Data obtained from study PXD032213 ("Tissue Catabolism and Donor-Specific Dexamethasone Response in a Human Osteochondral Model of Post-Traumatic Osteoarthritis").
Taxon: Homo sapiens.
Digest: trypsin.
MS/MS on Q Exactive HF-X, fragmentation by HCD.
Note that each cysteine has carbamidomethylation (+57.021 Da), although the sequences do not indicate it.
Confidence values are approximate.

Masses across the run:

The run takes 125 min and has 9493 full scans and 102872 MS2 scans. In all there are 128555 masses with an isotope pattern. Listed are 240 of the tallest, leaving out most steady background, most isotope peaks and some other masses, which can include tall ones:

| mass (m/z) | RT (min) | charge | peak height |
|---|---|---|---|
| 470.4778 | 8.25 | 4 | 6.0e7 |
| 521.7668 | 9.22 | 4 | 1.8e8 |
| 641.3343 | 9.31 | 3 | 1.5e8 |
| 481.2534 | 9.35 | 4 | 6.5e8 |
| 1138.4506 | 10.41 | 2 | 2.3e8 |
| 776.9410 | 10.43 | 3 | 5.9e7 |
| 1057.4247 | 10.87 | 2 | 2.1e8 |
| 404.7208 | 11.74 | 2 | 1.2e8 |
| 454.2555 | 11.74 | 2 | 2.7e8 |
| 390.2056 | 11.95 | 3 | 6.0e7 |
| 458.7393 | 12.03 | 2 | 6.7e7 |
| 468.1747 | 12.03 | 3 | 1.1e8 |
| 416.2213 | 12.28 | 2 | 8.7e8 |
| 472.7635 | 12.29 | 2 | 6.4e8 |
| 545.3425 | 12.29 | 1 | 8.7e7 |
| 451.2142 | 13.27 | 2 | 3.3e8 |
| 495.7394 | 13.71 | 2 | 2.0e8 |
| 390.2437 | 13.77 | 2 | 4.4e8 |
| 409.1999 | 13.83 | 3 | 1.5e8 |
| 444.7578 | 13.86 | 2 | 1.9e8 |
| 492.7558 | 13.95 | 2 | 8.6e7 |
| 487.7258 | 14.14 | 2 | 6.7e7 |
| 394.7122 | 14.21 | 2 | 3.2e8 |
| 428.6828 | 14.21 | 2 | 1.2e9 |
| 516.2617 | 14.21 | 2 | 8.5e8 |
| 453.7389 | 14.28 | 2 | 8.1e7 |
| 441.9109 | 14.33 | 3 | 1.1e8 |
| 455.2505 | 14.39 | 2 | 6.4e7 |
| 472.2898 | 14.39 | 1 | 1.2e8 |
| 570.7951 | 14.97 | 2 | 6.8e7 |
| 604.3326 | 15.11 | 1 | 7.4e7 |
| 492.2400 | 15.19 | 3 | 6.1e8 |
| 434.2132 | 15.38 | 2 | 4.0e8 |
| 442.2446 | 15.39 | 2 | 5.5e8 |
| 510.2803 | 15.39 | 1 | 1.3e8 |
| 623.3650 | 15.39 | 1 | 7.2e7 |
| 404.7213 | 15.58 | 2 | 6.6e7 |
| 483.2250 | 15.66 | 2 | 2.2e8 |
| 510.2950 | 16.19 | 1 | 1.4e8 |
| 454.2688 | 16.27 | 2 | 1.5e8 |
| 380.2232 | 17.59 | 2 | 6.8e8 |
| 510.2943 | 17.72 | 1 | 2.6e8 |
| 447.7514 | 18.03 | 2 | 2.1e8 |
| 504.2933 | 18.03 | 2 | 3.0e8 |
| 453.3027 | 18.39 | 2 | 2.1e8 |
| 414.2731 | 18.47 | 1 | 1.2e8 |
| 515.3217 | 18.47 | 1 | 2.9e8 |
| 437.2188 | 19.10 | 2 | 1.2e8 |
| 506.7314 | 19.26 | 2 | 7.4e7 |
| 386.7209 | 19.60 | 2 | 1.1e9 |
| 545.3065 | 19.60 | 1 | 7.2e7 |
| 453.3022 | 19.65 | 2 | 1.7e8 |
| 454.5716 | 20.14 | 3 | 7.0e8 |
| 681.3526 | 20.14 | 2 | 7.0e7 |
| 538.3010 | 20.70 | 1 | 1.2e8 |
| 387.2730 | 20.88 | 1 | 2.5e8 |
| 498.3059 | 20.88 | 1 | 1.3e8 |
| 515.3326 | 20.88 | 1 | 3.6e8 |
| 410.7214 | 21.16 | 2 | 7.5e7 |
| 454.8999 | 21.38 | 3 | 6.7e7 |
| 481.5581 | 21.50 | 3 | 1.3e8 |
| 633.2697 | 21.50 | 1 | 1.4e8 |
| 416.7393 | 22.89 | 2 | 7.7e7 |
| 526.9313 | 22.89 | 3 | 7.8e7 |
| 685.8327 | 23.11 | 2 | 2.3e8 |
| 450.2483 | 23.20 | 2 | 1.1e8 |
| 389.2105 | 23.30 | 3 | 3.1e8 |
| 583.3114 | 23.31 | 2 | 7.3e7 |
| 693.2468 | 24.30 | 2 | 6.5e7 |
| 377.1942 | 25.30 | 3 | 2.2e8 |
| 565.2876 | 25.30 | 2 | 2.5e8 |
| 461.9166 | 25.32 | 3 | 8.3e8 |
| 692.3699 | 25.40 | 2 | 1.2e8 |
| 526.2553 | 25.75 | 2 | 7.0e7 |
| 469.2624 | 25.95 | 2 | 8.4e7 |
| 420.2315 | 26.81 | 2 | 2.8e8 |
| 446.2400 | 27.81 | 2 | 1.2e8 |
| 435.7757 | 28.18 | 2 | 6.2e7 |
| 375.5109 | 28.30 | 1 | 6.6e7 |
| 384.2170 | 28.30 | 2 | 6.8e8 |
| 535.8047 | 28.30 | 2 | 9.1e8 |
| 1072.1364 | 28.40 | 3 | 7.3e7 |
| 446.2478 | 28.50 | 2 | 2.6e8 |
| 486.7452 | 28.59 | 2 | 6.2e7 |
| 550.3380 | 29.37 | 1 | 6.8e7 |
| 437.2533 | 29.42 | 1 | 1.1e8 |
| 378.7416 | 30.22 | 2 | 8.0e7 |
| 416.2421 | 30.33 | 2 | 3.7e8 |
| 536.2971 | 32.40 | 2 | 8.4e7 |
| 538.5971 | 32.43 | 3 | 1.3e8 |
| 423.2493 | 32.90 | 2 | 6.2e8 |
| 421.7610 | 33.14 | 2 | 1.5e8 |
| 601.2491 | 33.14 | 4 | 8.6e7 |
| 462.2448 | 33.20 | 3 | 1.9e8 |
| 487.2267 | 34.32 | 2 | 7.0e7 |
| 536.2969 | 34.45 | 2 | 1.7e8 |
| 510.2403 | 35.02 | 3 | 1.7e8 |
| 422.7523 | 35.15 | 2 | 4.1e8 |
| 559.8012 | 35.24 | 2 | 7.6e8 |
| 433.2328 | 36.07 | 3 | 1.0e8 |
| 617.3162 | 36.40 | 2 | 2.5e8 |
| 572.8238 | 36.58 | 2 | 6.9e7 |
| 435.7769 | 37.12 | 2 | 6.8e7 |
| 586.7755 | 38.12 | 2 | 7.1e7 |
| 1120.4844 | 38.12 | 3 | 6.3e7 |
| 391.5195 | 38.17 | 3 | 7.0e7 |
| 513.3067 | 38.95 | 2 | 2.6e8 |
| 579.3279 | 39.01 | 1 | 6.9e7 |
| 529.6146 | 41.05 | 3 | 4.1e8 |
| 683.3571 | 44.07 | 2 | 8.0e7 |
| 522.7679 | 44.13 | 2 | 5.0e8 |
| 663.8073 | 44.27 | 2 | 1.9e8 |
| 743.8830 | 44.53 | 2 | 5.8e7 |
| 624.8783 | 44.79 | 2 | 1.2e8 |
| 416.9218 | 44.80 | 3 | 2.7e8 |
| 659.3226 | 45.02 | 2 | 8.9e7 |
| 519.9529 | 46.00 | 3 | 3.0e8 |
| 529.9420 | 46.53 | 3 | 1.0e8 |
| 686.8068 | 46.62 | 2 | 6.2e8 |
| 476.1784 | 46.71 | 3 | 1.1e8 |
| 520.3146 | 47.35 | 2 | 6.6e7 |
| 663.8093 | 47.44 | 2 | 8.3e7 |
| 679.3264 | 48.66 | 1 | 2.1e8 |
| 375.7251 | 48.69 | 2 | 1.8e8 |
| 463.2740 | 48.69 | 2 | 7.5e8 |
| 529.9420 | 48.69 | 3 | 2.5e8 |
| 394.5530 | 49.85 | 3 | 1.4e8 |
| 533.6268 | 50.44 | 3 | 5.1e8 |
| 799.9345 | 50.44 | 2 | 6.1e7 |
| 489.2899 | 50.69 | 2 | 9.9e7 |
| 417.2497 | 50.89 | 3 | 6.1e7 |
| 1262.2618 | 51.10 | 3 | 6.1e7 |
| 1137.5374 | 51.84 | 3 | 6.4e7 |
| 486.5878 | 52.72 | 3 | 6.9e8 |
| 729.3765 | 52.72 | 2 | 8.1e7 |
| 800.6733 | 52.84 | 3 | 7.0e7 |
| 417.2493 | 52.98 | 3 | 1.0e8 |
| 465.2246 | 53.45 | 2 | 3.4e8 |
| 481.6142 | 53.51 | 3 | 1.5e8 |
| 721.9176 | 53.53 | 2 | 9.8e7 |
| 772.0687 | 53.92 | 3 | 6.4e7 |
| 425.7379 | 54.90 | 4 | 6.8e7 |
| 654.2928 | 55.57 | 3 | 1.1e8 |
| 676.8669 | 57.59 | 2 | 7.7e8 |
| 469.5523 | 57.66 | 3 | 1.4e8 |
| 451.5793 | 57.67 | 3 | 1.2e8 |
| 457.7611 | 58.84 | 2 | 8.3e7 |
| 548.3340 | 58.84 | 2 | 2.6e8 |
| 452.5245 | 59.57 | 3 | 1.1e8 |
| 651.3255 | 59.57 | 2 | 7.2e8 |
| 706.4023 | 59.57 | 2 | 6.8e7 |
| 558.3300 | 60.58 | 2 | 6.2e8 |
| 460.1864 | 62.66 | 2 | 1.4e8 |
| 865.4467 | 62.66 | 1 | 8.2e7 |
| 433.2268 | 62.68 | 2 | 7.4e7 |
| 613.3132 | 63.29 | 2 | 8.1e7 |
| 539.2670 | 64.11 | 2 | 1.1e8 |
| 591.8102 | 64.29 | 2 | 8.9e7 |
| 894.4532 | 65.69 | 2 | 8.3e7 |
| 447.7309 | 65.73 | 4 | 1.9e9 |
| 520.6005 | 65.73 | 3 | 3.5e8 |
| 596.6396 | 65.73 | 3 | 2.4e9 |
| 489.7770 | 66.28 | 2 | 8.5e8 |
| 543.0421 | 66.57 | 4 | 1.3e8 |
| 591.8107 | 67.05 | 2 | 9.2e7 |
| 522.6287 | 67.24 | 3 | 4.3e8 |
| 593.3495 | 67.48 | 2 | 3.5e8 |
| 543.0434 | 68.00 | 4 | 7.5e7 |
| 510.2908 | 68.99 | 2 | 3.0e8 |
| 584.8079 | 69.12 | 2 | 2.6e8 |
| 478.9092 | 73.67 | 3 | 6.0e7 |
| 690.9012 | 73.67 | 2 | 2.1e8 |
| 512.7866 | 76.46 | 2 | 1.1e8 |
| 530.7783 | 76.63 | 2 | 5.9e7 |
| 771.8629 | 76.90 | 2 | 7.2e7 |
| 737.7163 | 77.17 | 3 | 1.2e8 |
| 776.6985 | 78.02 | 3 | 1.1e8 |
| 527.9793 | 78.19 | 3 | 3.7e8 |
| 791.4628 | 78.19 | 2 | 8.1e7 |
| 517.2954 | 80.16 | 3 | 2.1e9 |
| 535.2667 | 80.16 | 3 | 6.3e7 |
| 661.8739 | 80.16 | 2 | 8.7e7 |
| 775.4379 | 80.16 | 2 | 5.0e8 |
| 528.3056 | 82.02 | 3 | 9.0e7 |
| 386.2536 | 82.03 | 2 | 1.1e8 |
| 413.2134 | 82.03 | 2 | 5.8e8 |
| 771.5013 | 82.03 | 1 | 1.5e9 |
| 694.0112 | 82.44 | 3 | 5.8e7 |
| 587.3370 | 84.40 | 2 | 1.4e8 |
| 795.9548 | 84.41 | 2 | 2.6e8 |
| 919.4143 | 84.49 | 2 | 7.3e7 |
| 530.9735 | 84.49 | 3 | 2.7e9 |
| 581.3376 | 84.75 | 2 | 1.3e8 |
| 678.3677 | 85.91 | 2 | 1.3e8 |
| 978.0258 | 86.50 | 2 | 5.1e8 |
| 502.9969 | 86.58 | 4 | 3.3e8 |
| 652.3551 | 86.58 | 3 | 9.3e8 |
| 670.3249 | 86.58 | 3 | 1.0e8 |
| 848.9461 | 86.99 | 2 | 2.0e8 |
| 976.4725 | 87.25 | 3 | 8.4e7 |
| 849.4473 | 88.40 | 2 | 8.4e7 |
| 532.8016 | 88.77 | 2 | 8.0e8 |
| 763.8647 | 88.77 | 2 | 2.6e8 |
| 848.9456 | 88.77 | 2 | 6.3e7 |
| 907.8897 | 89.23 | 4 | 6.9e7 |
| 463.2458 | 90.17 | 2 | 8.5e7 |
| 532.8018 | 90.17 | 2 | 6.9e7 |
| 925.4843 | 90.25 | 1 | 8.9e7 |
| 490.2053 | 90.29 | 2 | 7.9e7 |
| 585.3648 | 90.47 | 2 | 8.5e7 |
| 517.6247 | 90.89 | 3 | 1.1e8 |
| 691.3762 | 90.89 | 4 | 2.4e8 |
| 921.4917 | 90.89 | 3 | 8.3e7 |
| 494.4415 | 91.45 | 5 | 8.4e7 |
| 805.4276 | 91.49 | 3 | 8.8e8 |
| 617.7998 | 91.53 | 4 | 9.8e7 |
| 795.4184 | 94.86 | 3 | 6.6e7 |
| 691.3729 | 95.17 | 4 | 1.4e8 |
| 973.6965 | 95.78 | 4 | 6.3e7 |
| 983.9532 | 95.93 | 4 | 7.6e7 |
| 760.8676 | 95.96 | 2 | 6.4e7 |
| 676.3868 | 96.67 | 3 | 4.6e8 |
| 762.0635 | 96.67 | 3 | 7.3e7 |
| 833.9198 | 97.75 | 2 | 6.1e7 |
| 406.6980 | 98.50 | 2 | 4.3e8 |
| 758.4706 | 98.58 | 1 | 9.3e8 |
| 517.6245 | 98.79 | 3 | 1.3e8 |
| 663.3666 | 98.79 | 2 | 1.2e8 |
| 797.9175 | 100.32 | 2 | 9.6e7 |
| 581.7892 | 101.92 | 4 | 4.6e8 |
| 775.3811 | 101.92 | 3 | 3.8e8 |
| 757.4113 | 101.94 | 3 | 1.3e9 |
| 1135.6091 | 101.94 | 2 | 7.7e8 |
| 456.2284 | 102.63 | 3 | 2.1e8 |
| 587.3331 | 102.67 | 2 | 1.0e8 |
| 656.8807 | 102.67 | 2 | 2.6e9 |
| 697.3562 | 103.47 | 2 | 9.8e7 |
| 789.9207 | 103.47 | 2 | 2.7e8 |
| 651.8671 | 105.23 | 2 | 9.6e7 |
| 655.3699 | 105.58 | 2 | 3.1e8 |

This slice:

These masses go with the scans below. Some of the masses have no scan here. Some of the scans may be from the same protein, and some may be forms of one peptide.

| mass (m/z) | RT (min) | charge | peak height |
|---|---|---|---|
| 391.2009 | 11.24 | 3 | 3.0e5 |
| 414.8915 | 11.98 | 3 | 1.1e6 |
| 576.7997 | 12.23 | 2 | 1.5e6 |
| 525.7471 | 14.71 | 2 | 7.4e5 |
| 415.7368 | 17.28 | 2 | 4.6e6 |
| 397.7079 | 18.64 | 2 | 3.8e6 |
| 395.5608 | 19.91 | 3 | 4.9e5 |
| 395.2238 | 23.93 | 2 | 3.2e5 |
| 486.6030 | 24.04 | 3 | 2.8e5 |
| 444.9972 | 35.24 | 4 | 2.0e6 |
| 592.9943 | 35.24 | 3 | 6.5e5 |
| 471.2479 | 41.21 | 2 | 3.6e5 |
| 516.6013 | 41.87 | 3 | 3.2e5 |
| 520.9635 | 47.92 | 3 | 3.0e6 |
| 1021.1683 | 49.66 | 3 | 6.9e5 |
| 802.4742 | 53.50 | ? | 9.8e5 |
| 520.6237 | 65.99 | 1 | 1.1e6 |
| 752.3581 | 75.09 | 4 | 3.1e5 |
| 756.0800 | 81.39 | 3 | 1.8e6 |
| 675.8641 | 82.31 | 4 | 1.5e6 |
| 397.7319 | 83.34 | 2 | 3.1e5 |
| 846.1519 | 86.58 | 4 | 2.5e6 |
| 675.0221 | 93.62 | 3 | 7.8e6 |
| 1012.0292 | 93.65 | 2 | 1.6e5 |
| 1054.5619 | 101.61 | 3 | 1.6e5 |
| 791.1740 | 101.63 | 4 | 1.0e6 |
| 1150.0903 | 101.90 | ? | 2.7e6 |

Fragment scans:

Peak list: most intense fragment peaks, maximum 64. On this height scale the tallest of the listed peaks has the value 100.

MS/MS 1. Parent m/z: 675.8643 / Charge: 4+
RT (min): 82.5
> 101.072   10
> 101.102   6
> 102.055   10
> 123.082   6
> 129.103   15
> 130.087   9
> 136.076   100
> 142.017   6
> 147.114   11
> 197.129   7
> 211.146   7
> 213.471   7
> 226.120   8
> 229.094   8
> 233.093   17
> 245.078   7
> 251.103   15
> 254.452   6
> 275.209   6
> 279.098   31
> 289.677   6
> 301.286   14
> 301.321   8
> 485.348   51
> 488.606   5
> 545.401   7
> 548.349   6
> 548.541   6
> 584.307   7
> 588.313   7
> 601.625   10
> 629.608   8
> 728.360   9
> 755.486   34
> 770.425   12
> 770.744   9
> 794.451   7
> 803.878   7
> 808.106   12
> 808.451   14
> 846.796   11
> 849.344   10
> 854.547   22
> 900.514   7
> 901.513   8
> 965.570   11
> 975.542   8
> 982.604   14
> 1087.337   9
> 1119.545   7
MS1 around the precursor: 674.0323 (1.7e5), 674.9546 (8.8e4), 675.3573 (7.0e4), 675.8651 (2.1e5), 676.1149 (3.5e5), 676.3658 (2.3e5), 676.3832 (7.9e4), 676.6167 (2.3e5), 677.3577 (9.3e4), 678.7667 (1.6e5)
What each peak is: 101.072 [Q immonium], 102.055 [E immonium], 129.103 [y1-H2O], 130.087 [y1-NH3], 136.076 [Y immonium], 147.114 [y1], 197.129 [int VP], 211.146 [int PL], 245.078 [int ED], 251.103 [a2], 275.209 [y2], 279.098 [b2], 485.348 [y4], 548.349 [y10^2], 755.486 [y7], 770.425 [y21^3], 808.106 [y22^3], 854.547 [y8], 965.570 [y9-NH3], 982.604 [y9], 1119.545 [b10]
Top candidate: YDLSRPTASQLEDELQVGNVPLKK, probability 0.90
From: Coiled-coil domain-containing protein 80 (CCDC80, Q76M96)

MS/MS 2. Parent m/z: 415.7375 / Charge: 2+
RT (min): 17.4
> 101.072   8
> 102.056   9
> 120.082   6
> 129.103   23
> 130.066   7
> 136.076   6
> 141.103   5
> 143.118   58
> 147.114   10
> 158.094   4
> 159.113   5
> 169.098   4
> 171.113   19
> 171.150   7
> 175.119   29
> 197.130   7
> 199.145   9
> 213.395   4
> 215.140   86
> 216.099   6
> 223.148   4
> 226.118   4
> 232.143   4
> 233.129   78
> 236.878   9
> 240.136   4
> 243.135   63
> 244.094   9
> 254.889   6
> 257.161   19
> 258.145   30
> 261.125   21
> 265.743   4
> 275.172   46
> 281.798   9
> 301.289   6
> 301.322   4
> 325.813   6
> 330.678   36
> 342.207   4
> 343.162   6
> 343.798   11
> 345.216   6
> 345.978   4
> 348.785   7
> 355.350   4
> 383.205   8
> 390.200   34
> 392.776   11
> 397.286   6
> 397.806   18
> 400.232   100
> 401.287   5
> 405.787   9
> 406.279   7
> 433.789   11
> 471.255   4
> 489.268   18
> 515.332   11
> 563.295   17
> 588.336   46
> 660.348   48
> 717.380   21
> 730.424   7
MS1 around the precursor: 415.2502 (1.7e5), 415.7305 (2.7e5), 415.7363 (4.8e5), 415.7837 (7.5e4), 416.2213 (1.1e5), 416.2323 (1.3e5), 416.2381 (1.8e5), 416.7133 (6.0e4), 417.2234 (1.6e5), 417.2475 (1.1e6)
What each peak is: 101.072 [Q immonium], 102.056 [E immonium], 129.103 [y1-H2O], 147.114 [y1], 215.140 [a2], 243.135 [b2], 257.161 [y2-H2O], 258.145 [y2-NH3], 275.172 [y2], 342.207 [b3], 343.162 [int VDQ], 390.200 [y3], 471.255 [y4-H2O], 489.268 [y4], 588.336 [y5], 717.380 [y6]
Top candidate: LEVVDQK, probability 0.99
From: Growth/differentiation factor 10 (GDF10, P55107)

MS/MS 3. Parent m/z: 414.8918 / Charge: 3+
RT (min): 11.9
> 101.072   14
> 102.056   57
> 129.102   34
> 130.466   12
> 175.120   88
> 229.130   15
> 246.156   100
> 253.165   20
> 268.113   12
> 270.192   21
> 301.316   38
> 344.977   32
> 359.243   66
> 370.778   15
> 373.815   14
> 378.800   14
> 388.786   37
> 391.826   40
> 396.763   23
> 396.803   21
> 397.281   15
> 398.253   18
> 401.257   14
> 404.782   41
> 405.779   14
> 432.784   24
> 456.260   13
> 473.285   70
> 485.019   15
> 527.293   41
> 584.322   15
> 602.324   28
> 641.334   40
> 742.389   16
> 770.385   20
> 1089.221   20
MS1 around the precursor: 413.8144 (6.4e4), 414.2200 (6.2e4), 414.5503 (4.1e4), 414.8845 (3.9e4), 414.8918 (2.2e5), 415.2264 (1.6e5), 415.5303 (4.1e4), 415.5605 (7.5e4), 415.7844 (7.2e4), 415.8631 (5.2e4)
What each peak is: 101.072 [Q immonium], 102.056 [E immonium], 175.120 [y1], 229.130 [y2-NH3], 246.156 [y2], 253.165 [b2-NH3], 270.192 [b2], 359.243 [y3], 398.253 [b3], 456.260 [y4-NH3], 473.285 [y4], 527.293 [b4], 584.322 [y5-H2O], 602.324 [y5], 641.334 [b5], 742.389 [a6], 770.385 [b6]
Top candidate: LRQENENLAR, probability 0.99
From: Myocilin (MYOC, Q99972)

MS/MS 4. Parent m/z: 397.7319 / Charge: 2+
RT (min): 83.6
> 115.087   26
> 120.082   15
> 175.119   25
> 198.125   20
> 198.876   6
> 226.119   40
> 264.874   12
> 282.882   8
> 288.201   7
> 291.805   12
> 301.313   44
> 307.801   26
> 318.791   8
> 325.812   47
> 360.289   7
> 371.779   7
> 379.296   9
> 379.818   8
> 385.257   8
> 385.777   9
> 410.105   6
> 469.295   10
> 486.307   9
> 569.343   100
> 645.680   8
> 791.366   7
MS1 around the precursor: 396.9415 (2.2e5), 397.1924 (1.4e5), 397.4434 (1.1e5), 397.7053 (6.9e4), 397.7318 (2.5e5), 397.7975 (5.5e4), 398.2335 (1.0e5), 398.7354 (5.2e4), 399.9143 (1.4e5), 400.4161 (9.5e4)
What each peak is: 175.119 [y1], 198.125 [a2], 226.119 [b2], 288.201 [y2], 569.343 [y5]
Top candidate: QPPPSIR, probability 0.35; alternatively something else, probability 0.65
From: Protein PRRC2C (PRRC2C, Q9Y520), if the peptide is right

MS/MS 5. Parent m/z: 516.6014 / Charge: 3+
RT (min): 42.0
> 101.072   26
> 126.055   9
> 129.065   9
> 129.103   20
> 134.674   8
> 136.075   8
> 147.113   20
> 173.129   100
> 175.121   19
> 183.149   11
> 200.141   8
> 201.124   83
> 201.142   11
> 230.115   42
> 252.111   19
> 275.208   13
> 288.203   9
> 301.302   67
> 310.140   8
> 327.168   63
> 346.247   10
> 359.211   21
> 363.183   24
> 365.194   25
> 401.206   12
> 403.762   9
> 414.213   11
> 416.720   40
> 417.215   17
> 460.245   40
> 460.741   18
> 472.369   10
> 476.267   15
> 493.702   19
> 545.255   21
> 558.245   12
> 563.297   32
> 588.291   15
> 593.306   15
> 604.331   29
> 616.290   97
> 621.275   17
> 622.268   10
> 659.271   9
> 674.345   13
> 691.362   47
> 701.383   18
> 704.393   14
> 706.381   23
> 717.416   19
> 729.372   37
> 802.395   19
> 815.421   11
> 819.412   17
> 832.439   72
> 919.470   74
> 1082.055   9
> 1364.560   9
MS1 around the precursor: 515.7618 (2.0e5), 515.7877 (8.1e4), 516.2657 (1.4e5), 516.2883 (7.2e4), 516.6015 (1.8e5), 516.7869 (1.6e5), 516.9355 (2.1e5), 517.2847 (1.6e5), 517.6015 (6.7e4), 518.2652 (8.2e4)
What each peak is: 101.072 [Q immonium], 175.121 [y1], 363.183 [y3], 365.194 [b6^2], 401.206 [y7-H2O^2], 414.213 [b3], 476.267 [y4], 545.255 [b4], 563.297 [y5], 588.291 [a5], 593.306 [b10^2], 616.290 [b5], 674.345 [y6-NH3], 691.362 [y6], 701.383 [a6], 729.372 [b6], 802.395 [y7-NH3], 819.412 [y7]
Top candidate: RQEMAIQQSLGMR, probability 0.99
From: Coiled-coil domain-containing protein 80 (CCDC80, Q76M96)

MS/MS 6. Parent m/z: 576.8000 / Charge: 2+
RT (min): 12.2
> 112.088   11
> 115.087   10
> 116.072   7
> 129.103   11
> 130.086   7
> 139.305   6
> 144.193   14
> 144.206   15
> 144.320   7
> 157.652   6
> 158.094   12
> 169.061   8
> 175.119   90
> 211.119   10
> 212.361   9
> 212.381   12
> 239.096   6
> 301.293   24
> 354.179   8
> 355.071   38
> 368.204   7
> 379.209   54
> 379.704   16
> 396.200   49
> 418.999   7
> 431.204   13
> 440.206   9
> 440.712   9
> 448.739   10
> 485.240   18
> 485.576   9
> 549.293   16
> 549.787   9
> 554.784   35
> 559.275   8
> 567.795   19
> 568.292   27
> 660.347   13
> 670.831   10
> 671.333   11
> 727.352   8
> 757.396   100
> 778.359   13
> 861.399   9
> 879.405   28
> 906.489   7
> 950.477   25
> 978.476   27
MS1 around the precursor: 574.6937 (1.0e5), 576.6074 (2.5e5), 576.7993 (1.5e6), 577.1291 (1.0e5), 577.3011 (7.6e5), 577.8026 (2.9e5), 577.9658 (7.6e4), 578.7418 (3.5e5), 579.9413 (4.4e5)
What each peak is: 112.088 [R-NH3 immonium], 158.094 [y1-NH3], 169.061 [b2], 175.119 [y1], 368.204 [a4], 396.200 [b4], 431.204 [b10-H2O^2], 440.206 [b10^2], 448.739 [y9-NH3^2], 567.795 [precursor-H2O^2], 568.292 [precursor-NH3^2], 660.347 [y7], 757.396 [y8], 778.359 [b9], 861.399 [b10-H2O], 879.405 [b10], 950.477 [a11], 978.476 [b11]
Top candidate: (-17.03)-QGARPGGGNTVR, probability 0.99
From: Growth/differentiation factor 10 (GDF10, P55107)

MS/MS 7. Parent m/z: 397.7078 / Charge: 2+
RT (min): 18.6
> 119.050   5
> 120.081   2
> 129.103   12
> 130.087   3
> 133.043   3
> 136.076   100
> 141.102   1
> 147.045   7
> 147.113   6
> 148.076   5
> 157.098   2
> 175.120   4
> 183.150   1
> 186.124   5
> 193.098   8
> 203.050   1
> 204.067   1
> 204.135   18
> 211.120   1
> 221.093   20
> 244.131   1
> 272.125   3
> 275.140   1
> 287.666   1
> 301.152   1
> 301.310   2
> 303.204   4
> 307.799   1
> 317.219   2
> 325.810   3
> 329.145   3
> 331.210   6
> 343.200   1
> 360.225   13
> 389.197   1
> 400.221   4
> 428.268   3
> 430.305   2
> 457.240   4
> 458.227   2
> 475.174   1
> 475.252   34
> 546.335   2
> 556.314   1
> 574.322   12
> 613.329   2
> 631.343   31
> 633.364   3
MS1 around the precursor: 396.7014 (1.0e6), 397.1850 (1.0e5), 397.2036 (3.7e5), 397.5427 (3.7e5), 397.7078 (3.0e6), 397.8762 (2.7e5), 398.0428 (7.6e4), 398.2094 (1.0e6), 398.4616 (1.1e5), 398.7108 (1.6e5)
What each peak is: 129.103 [y1-H2O], 130.087 [y1-NH3], 136.076 [Y immonium], 147.113 [y1], 157.098 [int GV], 186.124 [y2-H2O], 193.098 [a2], 204.135 [y2], 221.093 [b2], 272.125 [int GVN(+0.98)], 287.666 [y6^2], 303.204 [y3], 329.145 [int GVN(+0.98)G], 343.200 [y4-NH3], 360.225 [y4], 389.197 [precursor-NH3^2], 458.227 [y5-NH3], 475.252 [y5], 574.322 [y6], 631.343 [y7]
Top candidate: YGVN(+0.98)GVGK, probability 0.99
From: Glia-derived nexin (SERPINE2, P07093)

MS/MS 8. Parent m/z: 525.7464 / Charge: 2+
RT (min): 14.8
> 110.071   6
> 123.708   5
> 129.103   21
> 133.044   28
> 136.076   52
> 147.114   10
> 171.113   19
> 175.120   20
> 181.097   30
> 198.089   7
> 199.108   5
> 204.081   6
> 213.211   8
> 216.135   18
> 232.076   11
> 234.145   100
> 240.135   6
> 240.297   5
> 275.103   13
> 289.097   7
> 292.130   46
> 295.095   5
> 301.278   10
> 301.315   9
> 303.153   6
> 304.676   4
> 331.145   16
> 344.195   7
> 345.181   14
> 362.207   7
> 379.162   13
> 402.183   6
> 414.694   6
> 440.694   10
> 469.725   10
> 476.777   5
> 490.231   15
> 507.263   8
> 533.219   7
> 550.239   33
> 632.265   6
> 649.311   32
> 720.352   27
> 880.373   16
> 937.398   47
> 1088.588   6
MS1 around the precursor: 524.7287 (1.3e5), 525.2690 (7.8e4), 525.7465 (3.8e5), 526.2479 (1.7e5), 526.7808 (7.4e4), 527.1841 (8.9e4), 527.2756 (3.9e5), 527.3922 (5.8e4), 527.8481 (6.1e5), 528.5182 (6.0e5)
What each peak is: 133.044 [C(cam) immonium], 171.113 [b2], 175.120 [y1], 289.097 [int GCA], 303.153 [a3], 331.145 [b3], 402.183 [b4], 440.694 [y7^2], 533.219 [y4-NH3], 550.239 [y4], 649.311 [y5], 720.352 [y6], 880.373 [y7], 937.398 [y8]
Top candidate: IGCAVNTCR, probability 0.99
From: Cysteine-rich secretory protein LCCL domain-containing 2 (CRISPLD2, Q9H0B8)

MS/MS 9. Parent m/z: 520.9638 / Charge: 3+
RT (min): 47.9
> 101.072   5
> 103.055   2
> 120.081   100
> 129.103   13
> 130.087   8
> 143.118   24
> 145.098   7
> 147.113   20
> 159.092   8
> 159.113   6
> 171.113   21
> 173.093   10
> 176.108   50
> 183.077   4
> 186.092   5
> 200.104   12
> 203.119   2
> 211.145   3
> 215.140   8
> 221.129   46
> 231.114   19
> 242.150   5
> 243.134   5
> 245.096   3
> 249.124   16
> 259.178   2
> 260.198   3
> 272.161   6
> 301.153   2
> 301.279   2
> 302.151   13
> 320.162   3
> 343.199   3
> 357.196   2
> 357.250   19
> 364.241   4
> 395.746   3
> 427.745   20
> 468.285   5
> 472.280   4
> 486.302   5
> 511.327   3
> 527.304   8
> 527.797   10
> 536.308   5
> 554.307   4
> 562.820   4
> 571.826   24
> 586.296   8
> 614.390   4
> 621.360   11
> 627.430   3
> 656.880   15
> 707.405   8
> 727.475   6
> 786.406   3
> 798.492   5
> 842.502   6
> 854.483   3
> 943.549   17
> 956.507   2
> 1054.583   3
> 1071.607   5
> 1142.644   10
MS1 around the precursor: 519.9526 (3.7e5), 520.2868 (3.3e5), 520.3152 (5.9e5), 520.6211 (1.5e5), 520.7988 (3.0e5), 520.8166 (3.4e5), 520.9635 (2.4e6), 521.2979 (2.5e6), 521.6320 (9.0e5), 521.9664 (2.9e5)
What each peak is: 101.072 [Q immonium], 120.081 [F immonium], 129.103 [y1-H2O], 130.087 [y1-NH3], 143.118 [int AV-CO], 145.098 [int TA-CO], 147.113 [y1], 171.113 [int AV], 173.093 [int TA], 200.104 [int AQ], 211.145 [int PL], 221.129 [a2], 231.114 [b2-H2O], 242.150 [int AVA], 249.124 [b2], 260.198 [y2], 272.161 [int TAV], 301.153 [int AQT], 302.151 [b3-H2O], 320.162 [b3], 343.199 [int TAVA], 357.250 [y3], 364.241 [y6^2], 468.285 [y4-H2O], 472.280 [y8^2], 527.304 [y9-H2O^2], 527.797 [y9-NH3^2], 536.308 [y9^2], 562.820 [y10-H2O^2], 571.826 [y10^2], 614.390 [y5], 621.360 [y11^2], 656.880 [y12^2], 707.405 [y13^2], 727.475 [y6], 842.502 [y7], 943.549 [y8], 1054.583 [y9-NH3], 1071.607 [y9], 1142.644 [y10]
Top candidate: FTAVAQTDLKEPLK, probability 0.99
From: Glia-derived nexin (SERPINE2, P07093)

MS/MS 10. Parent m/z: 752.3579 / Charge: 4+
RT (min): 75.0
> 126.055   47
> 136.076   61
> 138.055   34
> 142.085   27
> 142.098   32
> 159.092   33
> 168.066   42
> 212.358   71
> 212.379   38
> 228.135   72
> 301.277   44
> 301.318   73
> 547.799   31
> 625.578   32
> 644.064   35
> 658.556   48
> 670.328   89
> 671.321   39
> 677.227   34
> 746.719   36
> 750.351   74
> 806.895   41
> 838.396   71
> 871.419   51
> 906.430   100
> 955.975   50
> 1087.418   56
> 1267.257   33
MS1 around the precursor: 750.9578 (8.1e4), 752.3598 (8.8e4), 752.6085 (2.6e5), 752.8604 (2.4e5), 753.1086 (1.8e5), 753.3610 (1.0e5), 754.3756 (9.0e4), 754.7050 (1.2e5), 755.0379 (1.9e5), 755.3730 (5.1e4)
What each peak is: 136.076 [Y immonium], 228.135 [b2], 670.328 [y11^2], 671.321 [y17^3], 750.351 [y12^2], 806.895 [y13^2], 838.396 [y7], 906.430 [y15^2], 955.975 [y16^2]
Top candidate: VQDLDCYTTVAQLCPFEKPATHCPR, probability 0.90
From: Cysteine-rich secretory protein LCCL domain-containing 2 (CRISPLD2, Q9H0B8)

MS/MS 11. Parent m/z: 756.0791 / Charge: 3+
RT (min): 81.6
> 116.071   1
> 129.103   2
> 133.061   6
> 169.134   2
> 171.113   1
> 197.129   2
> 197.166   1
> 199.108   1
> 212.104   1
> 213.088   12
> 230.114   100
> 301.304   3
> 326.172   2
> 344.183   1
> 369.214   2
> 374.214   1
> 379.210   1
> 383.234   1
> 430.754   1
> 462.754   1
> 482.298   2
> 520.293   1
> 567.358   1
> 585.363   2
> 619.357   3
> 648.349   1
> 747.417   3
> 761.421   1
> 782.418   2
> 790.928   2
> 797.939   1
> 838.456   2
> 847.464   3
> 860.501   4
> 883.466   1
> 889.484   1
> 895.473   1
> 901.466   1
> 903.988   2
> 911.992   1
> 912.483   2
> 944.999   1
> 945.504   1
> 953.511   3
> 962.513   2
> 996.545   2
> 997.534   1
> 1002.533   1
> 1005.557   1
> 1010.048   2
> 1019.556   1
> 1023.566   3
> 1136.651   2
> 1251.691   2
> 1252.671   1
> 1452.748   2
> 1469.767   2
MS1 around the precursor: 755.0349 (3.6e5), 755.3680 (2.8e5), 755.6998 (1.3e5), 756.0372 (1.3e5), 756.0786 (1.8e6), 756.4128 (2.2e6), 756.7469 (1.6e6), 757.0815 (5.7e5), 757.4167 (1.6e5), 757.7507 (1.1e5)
What each peak is: 212.104 [b2-H2O], 213.088 [b2-NH3], 230.114 [b2], 838.456 [y13^2], 945.504 [y15^2], 1010.048 [y16-H2O^2]
Top candidate: QTFITWTQKNRLVQAFER, probability 0.60; alternatively something else, probability 0.40
From: Double homeobox protein B (DUXB, A0A1W2PPF3), if the peptide is right

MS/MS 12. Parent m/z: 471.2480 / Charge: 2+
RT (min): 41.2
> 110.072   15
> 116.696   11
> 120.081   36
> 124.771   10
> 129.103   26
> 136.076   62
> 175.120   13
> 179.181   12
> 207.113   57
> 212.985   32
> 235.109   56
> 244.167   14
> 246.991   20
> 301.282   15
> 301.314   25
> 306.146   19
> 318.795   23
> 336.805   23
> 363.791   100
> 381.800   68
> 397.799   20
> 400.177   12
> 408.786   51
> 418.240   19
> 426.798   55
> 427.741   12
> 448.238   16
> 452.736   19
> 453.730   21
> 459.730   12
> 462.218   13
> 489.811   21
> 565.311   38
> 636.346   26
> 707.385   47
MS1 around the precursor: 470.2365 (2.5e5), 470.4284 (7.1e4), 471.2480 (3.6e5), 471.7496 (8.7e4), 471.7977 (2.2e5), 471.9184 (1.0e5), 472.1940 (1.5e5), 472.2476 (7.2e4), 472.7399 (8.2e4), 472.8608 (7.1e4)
What each peak is: 120.081 [F immonium], 136.076 [Y immonium], 175.120 [y1], 207.113 [a2], 235.109 [b2], 306.146 [b3], 418.240 [y4], 565.311 [y5], 636.346 [y6], 707.385 [y7]
Top candidate: AYAAFSVGR, probability 0.99
From: Complement C1q tumor necrosis factor-related protein 8 (C1QTNF8, P60827)

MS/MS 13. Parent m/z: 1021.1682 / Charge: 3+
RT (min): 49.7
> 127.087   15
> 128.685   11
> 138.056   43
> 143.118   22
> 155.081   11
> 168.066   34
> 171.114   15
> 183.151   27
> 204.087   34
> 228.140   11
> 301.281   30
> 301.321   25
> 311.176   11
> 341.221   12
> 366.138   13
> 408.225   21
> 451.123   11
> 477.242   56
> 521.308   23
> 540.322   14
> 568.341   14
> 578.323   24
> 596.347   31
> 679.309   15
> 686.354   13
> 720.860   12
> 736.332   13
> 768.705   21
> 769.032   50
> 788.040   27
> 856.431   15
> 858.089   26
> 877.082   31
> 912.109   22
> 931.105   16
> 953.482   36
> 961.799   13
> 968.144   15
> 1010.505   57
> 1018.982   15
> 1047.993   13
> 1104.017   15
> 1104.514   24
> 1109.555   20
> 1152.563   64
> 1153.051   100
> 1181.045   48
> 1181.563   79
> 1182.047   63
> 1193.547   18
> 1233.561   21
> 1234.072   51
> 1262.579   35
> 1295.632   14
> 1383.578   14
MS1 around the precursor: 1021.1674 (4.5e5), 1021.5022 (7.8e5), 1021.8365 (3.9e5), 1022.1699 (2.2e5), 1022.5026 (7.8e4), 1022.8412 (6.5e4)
What each peak is: no ion series assigned
Top candidate: none found

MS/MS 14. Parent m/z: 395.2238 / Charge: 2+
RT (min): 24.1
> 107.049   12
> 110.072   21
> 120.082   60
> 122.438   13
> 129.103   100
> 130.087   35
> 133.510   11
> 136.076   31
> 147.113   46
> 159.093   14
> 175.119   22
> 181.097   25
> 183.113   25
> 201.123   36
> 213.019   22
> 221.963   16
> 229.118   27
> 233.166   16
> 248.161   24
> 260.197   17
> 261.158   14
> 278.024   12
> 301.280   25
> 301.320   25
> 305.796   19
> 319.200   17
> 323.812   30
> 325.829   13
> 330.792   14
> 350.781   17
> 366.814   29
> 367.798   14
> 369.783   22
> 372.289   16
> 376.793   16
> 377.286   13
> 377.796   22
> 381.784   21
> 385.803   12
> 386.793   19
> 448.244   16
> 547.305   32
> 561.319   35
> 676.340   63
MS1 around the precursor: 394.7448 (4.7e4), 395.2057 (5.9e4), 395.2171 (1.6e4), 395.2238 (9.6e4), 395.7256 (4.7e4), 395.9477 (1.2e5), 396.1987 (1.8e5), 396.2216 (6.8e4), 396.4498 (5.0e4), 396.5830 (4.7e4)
What each peak is: 129.103 [y1-H2O], 130.087 [y1-NH3], 147.113 [y1], 201.123 [a2], 229.118 [b2], 248.161 [y2], 319.200 [y3], 448.244 [y4], 561.319 [y5], 676.340 [y6]
Top candidate: LDLEATK, probability 0.90
From: Myocilin (MYOC, Q99972)

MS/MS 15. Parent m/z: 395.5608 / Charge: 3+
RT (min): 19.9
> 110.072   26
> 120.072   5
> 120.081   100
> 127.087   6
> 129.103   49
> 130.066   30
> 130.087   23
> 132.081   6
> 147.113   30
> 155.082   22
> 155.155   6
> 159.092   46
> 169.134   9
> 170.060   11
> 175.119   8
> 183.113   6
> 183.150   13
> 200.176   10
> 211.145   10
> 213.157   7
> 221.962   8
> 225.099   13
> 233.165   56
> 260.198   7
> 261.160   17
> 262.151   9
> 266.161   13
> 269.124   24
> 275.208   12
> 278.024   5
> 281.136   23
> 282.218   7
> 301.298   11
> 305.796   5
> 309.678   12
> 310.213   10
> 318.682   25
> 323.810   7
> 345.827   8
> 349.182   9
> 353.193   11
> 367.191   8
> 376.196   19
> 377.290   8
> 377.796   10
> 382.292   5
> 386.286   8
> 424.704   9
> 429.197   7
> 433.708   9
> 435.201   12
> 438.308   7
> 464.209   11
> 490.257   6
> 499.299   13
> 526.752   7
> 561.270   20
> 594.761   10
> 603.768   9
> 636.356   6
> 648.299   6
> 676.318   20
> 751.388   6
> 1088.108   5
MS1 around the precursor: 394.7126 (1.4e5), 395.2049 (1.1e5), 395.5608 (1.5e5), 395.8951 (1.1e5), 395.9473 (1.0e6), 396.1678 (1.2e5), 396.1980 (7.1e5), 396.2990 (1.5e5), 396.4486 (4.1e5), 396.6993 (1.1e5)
What each peak is: 175.119 [y1], 200.176 [a2], 211.145 [b2-NH3], 262.151 [y2], 281.136 [y5^2], 349.182 [y3], 438.308 [b4], 464.209 [y4], 561.270 [y5], 648.299 [y6]
Top candidate: KVPLVSPDSSR, probability 0.90
From: Coiled-coil domain-containing protein 80 (CCDC80, Q76M96)

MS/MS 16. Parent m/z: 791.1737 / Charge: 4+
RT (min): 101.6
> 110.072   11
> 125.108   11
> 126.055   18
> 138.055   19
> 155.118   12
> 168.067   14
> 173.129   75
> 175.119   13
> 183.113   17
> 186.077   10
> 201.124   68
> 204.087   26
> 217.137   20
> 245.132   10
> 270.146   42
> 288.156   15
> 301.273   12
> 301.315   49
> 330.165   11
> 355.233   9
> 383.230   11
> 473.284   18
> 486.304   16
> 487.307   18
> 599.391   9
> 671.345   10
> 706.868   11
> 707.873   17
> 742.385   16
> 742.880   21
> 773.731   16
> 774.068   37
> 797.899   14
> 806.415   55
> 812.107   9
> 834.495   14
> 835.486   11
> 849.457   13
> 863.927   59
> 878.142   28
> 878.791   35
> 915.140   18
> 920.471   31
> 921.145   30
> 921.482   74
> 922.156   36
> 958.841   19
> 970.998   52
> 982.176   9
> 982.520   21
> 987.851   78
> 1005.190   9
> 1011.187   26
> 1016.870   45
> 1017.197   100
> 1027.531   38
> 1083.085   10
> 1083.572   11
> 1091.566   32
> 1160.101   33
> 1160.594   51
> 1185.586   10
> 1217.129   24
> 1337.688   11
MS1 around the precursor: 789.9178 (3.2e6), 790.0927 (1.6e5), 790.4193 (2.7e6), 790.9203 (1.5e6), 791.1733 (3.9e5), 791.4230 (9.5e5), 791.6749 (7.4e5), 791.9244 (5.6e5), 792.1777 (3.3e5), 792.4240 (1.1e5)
What each peak is: 110.072 [H immonium], 173.129 [a2], 175.119 [y1], 183.113 [b2-H2O], 201.124 [b2], 270.146 [b3-H2O], 288.156 [b3], 330.165 [int SLE], 383.230 [b4-H2O], 473.284 [y4], 671.345 [y11^2], 706.868 [y12^2], 742.385 [y13^2], 742.880 [y13^2 13C], 773.731 [y20^3], 774.068 [y20^3 13C], 797.899 [y14-NH3^2], 806.415 [y14^2], 863.927 [y15^2], 878.142 [y23^3], 920.471 [y16^2], 921.145 [y24^3], 921.482 [y24^3 13C], 958.841 [y25^3], 970.998 [y17^2], 987.851 [y26^3], 1016.870 [y27^3], 1017.197 [y27^3 13C], 1027.531 [y18^2], 1091.566 [y19^2], 1160.101 [y20^2], 1160.594 [y20^2 13C], 1185.586 [y10]
Top candidate: LSSLESLLHQLTLDQAARPQETQEGLQR, probability 0.99
From: Myocilin (MYOC, Q99972)

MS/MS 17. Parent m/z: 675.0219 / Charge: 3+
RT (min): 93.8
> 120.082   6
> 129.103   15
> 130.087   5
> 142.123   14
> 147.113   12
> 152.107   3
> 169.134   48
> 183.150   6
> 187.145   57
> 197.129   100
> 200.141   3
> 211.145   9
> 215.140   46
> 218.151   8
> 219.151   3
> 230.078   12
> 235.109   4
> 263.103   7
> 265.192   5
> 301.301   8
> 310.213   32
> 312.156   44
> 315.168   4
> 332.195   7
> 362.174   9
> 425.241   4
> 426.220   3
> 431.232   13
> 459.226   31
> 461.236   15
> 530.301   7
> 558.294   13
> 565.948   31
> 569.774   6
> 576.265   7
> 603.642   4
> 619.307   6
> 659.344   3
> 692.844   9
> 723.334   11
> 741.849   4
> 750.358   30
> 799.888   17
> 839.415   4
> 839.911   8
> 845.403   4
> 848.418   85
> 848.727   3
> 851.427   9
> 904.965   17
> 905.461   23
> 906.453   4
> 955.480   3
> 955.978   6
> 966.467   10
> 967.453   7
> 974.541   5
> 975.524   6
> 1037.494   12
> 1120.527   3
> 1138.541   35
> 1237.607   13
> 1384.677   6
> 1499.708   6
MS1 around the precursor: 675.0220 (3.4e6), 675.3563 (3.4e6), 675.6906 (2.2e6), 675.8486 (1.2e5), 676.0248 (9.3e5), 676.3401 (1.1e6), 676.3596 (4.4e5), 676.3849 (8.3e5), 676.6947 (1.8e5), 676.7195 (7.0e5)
What each peak is: 120.082 [F immonium], 129.103 [y1-H2O], 130.087 [y1-NH3], 147.113 [y1], 183.150 [int LP-CO], 187.145 [a2], 197.129 [b2-H2O], 200.141 [y2-H2O], 211.145 [int LP], 215.140 [b2], 218.151 [y2], 235.109 [int DF-CO], 263.103 [int DF], 310.213 [b3-H2O], 312.156 [int PVD], 315.168 [y3-NH3], 332.195 [y3], 362.174 [y6^2], 425.241 [int LPVD], 426.220 [y7^2], 459.226 [int PVDF], 461.236 [y4], 558.294 [int PVDFV], 565.948 [y15^3], 569.774 [y10^2], 576.265 [y5], 603.642 [y16^3], 619.307 [y11^2], 659.344 [int PVDFVT], 692.844 [y12^2], 723.334 [y6], 741.849 [y13-NH3^2], 750.358 [y13^2], 799.888 [y14^2], 839.415 [y15-H2O^2], 839.911 [y15-NH3^2], 848.418 [y15^2], 851.427 [y7], 904.965 [y16^2], 905.461 [y16^2 13C], 955.480 [y17^2], 955.978 [y17^2 13C], 966.467 [y8], 1037.494 [y9], 1120.527 [y10-H2O], 1138.541 [y10], 1237.607 [y11], 1384.677 [y12], 1499.708 [y13]
Top candidate: ITLPVDFVTADKFDENAK, probability 0.99
From: Phosphoglycerate kinase 1 (PGK1, P00558)

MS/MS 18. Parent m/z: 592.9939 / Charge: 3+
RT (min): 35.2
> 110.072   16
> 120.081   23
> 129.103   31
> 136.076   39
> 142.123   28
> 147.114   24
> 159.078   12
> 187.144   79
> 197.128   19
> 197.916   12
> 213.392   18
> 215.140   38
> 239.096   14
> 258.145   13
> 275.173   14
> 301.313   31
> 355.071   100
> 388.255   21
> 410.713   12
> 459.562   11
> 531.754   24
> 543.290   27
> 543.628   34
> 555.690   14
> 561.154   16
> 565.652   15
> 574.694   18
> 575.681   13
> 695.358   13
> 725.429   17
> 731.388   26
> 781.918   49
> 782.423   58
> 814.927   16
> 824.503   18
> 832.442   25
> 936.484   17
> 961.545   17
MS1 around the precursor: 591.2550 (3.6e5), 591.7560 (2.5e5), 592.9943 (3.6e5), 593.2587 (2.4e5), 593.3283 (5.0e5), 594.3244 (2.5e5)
What each peak is: 110.072 [H immonium], 129.103 [y1-H2O], 147.114 [y1], 159.078 [int TG], 187.144 [a2], 197.128 [b2-H2O], 215.140 [b2], 258.145 [y2-NH3], 275.173 [y2], 388.255 [y3], 695.358 [b13^2], 725.429 [y6], 731.388 [y13^2], 781.918 [y14^2], 782.423 [y14^2 13C], 824.503 [y7], 832.442 [y15^2], 961.545 [y8]
Top candidate: ITTGSENLHVSHILQK, probability 0.99
From: Glia-derived nexin (SERPINE2, P07093)

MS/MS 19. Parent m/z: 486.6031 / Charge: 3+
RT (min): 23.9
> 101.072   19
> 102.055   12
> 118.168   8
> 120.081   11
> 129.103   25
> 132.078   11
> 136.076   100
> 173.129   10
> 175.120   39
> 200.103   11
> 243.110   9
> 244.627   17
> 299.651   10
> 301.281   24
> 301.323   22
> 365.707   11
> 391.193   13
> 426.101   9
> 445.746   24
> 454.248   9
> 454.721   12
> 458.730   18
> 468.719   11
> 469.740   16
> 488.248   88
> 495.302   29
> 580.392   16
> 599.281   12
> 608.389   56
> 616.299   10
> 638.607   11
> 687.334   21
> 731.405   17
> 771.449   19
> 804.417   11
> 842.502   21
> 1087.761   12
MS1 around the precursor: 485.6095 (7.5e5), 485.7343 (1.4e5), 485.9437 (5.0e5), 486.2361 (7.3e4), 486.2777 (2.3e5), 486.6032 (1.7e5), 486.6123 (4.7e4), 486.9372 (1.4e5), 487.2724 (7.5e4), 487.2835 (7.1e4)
What each peak is: 101.072 [Q immonium], 102.055 [E immonium], 136.076 [Y immonium], 175.120 [y1], 200.103 [int AQ], 244.627 [y4^2], 299.651 [y5-H2O^2], 391.193 [y3], 488.248 [y4], 495.302 [b5], 580.392 [a6], 599.281 [y5-NH3], 608.389 [b6], 616.299 [y5], 687.334 [y6], 771.449 [b7], 842.502 [b8]
Top candidate: RPAAVLYAQPSER, probability 0.99
From: Complement C1q tumor necrosis factor-related protein 8 (C1QTNF8, P60827)

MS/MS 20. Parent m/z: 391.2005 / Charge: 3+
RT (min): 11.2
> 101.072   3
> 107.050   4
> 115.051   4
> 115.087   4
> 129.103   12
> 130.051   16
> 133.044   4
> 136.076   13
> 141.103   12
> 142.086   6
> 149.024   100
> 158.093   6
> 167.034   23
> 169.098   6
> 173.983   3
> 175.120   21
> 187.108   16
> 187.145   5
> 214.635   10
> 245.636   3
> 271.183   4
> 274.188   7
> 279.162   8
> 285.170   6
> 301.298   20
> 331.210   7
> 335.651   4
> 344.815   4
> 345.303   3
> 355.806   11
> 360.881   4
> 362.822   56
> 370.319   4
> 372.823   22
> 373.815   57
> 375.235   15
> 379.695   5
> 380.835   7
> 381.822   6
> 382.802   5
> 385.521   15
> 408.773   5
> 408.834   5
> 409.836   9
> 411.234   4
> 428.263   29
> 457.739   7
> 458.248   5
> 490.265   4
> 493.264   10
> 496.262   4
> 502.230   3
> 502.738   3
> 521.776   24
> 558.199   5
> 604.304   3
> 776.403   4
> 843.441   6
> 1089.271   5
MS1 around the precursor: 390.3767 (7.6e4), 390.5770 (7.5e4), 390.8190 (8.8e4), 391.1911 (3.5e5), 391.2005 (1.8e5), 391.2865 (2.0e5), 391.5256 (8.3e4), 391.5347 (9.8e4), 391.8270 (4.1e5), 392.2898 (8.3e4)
What each peak is: 158.093 [y1-NH3], 175.120 [y1], 245.636 [y4^2], 274.188 [y2], 375.235 [y3], 379.695 [y8^2], 385.521 [precursor-NH3^3], 490.265 [y4], 493.264 [y10^2], 521.776 [y11^2], 604.304 [y6]
Top candidate: Q(+0.98)GARPGGGN(+0.98)TVR, probability 0.98
From: Growth/differentiation factor 10 (GDF10, P55107)

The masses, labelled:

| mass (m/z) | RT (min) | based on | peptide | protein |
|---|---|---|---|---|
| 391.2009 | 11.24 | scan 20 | Q(+0.98)GARPGGGN(+0.98)TVR | GDF10 |
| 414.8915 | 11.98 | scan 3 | LRQENENLAR | MYOC |
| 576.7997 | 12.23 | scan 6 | (-17.03)-QGARPGGGNTVR | GDF10 |
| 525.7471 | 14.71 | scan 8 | IGCAVNTCR | CRISPLD2 |
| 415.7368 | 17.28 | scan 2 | LEVVDQK | GDF10 |
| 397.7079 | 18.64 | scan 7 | YGVN(+0.98)GVGK | SERPINE2 |
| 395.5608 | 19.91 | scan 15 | KVPLVSPDSSR | CCDC80 |
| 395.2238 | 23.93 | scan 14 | LDLEATK | MYOC |
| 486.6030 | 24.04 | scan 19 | RPAAVLYAQPSER | C1QTNF8 |
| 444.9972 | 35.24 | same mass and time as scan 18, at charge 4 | ITTGSENLHVSHILQK | SERPINE2 |
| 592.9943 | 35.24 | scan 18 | ITTGSENLHVSHILQK | SERPINE2 |
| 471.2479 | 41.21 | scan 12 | AYAAFSVGR | C1QTNF8 |
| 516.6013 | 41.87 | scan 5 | RQEMAIQQSLGMR | CCDC80 |
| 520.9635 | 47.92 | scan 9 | FTAVAQTDLKEPLK | SERPINE2 |
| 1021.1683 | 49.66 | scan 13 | unlabelled | - |
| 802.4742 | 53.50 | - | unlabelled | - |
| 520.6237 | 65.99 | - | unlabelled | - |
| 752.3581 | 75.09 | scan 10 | VQDLDCYTTVAQLCPFEKPATHCPR | CRISPLD2 |
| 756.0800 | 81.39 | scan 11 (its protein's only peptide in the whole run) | QTFITWTQKNRLVQAFER (uncertain) | DUXB, if the peptide is right (rests on one peptide) |
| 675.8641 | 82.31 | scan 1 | YDLSRPTASQLEDELQVGNVPLKK | CCDC80 |
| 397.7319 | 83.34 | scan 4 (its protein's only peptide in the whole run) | QPPPSIR (only a guess) | PRRC2C, if the peptide is right (rests on one peptide) |
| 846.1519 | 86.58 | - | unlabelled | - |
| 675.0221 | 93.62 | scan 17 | ITLPVDFVTADKFDENAK | PGK1 |
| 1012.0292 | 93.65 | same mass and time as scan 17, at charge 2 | ITLPVDFVTADKFDENAK | PGK1 |
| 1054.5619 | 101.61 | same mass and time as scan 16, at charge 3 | LSSLESLLHQLTLDQAARPQETQEGLQR | MYOC |
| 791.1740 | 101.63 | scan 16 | LSSLESLLHQLTLDQAARPQETQEGLQR | MYOC |
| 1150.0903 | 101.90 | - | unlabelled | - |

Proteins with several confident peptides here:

- Scans 1, 5 and 15: 3 peptides of Coiled-coil domain-containing protein 80 (CCDC80, Q76M96). These scans cover residues 37-47, 510-533 and 900-912 of its 950 residues.
- Scans 2, 6 and 20: 2 peptides of Growth/differentiation factor 10 (GDF10, P55107). These scans cover residues 89-100 and 106-112 of its 478 residues.
- Scans 3, 14 and 16: 3 peptides of Myocilin (MYOC, Q99972). These scans cover residues 83-89, 92-119 and 159-168 of its 504 residues.
- Scans 7, 9 and 18: 3 peptides of Glia-derived nexin (SERPINE2, P07093). These scans cover residues 83-90, 296-309 and 327-342 of its 398 residues.
- Scans 8 and 10: 2 peptides of Cysteine-rich secretory protein LCCL domain-containing 2 (CRISPLD2, Q9H0B8). These scans cover residues 173-181 and 386-410 of its 497 residues.
- Scans 12 and 19: 2 peptides of Complement C1q tumor necrosis factor-related protein 8 (C1QTNF8, P60827). These scans cover residues 115-123 and 187-199 of its 252 residues.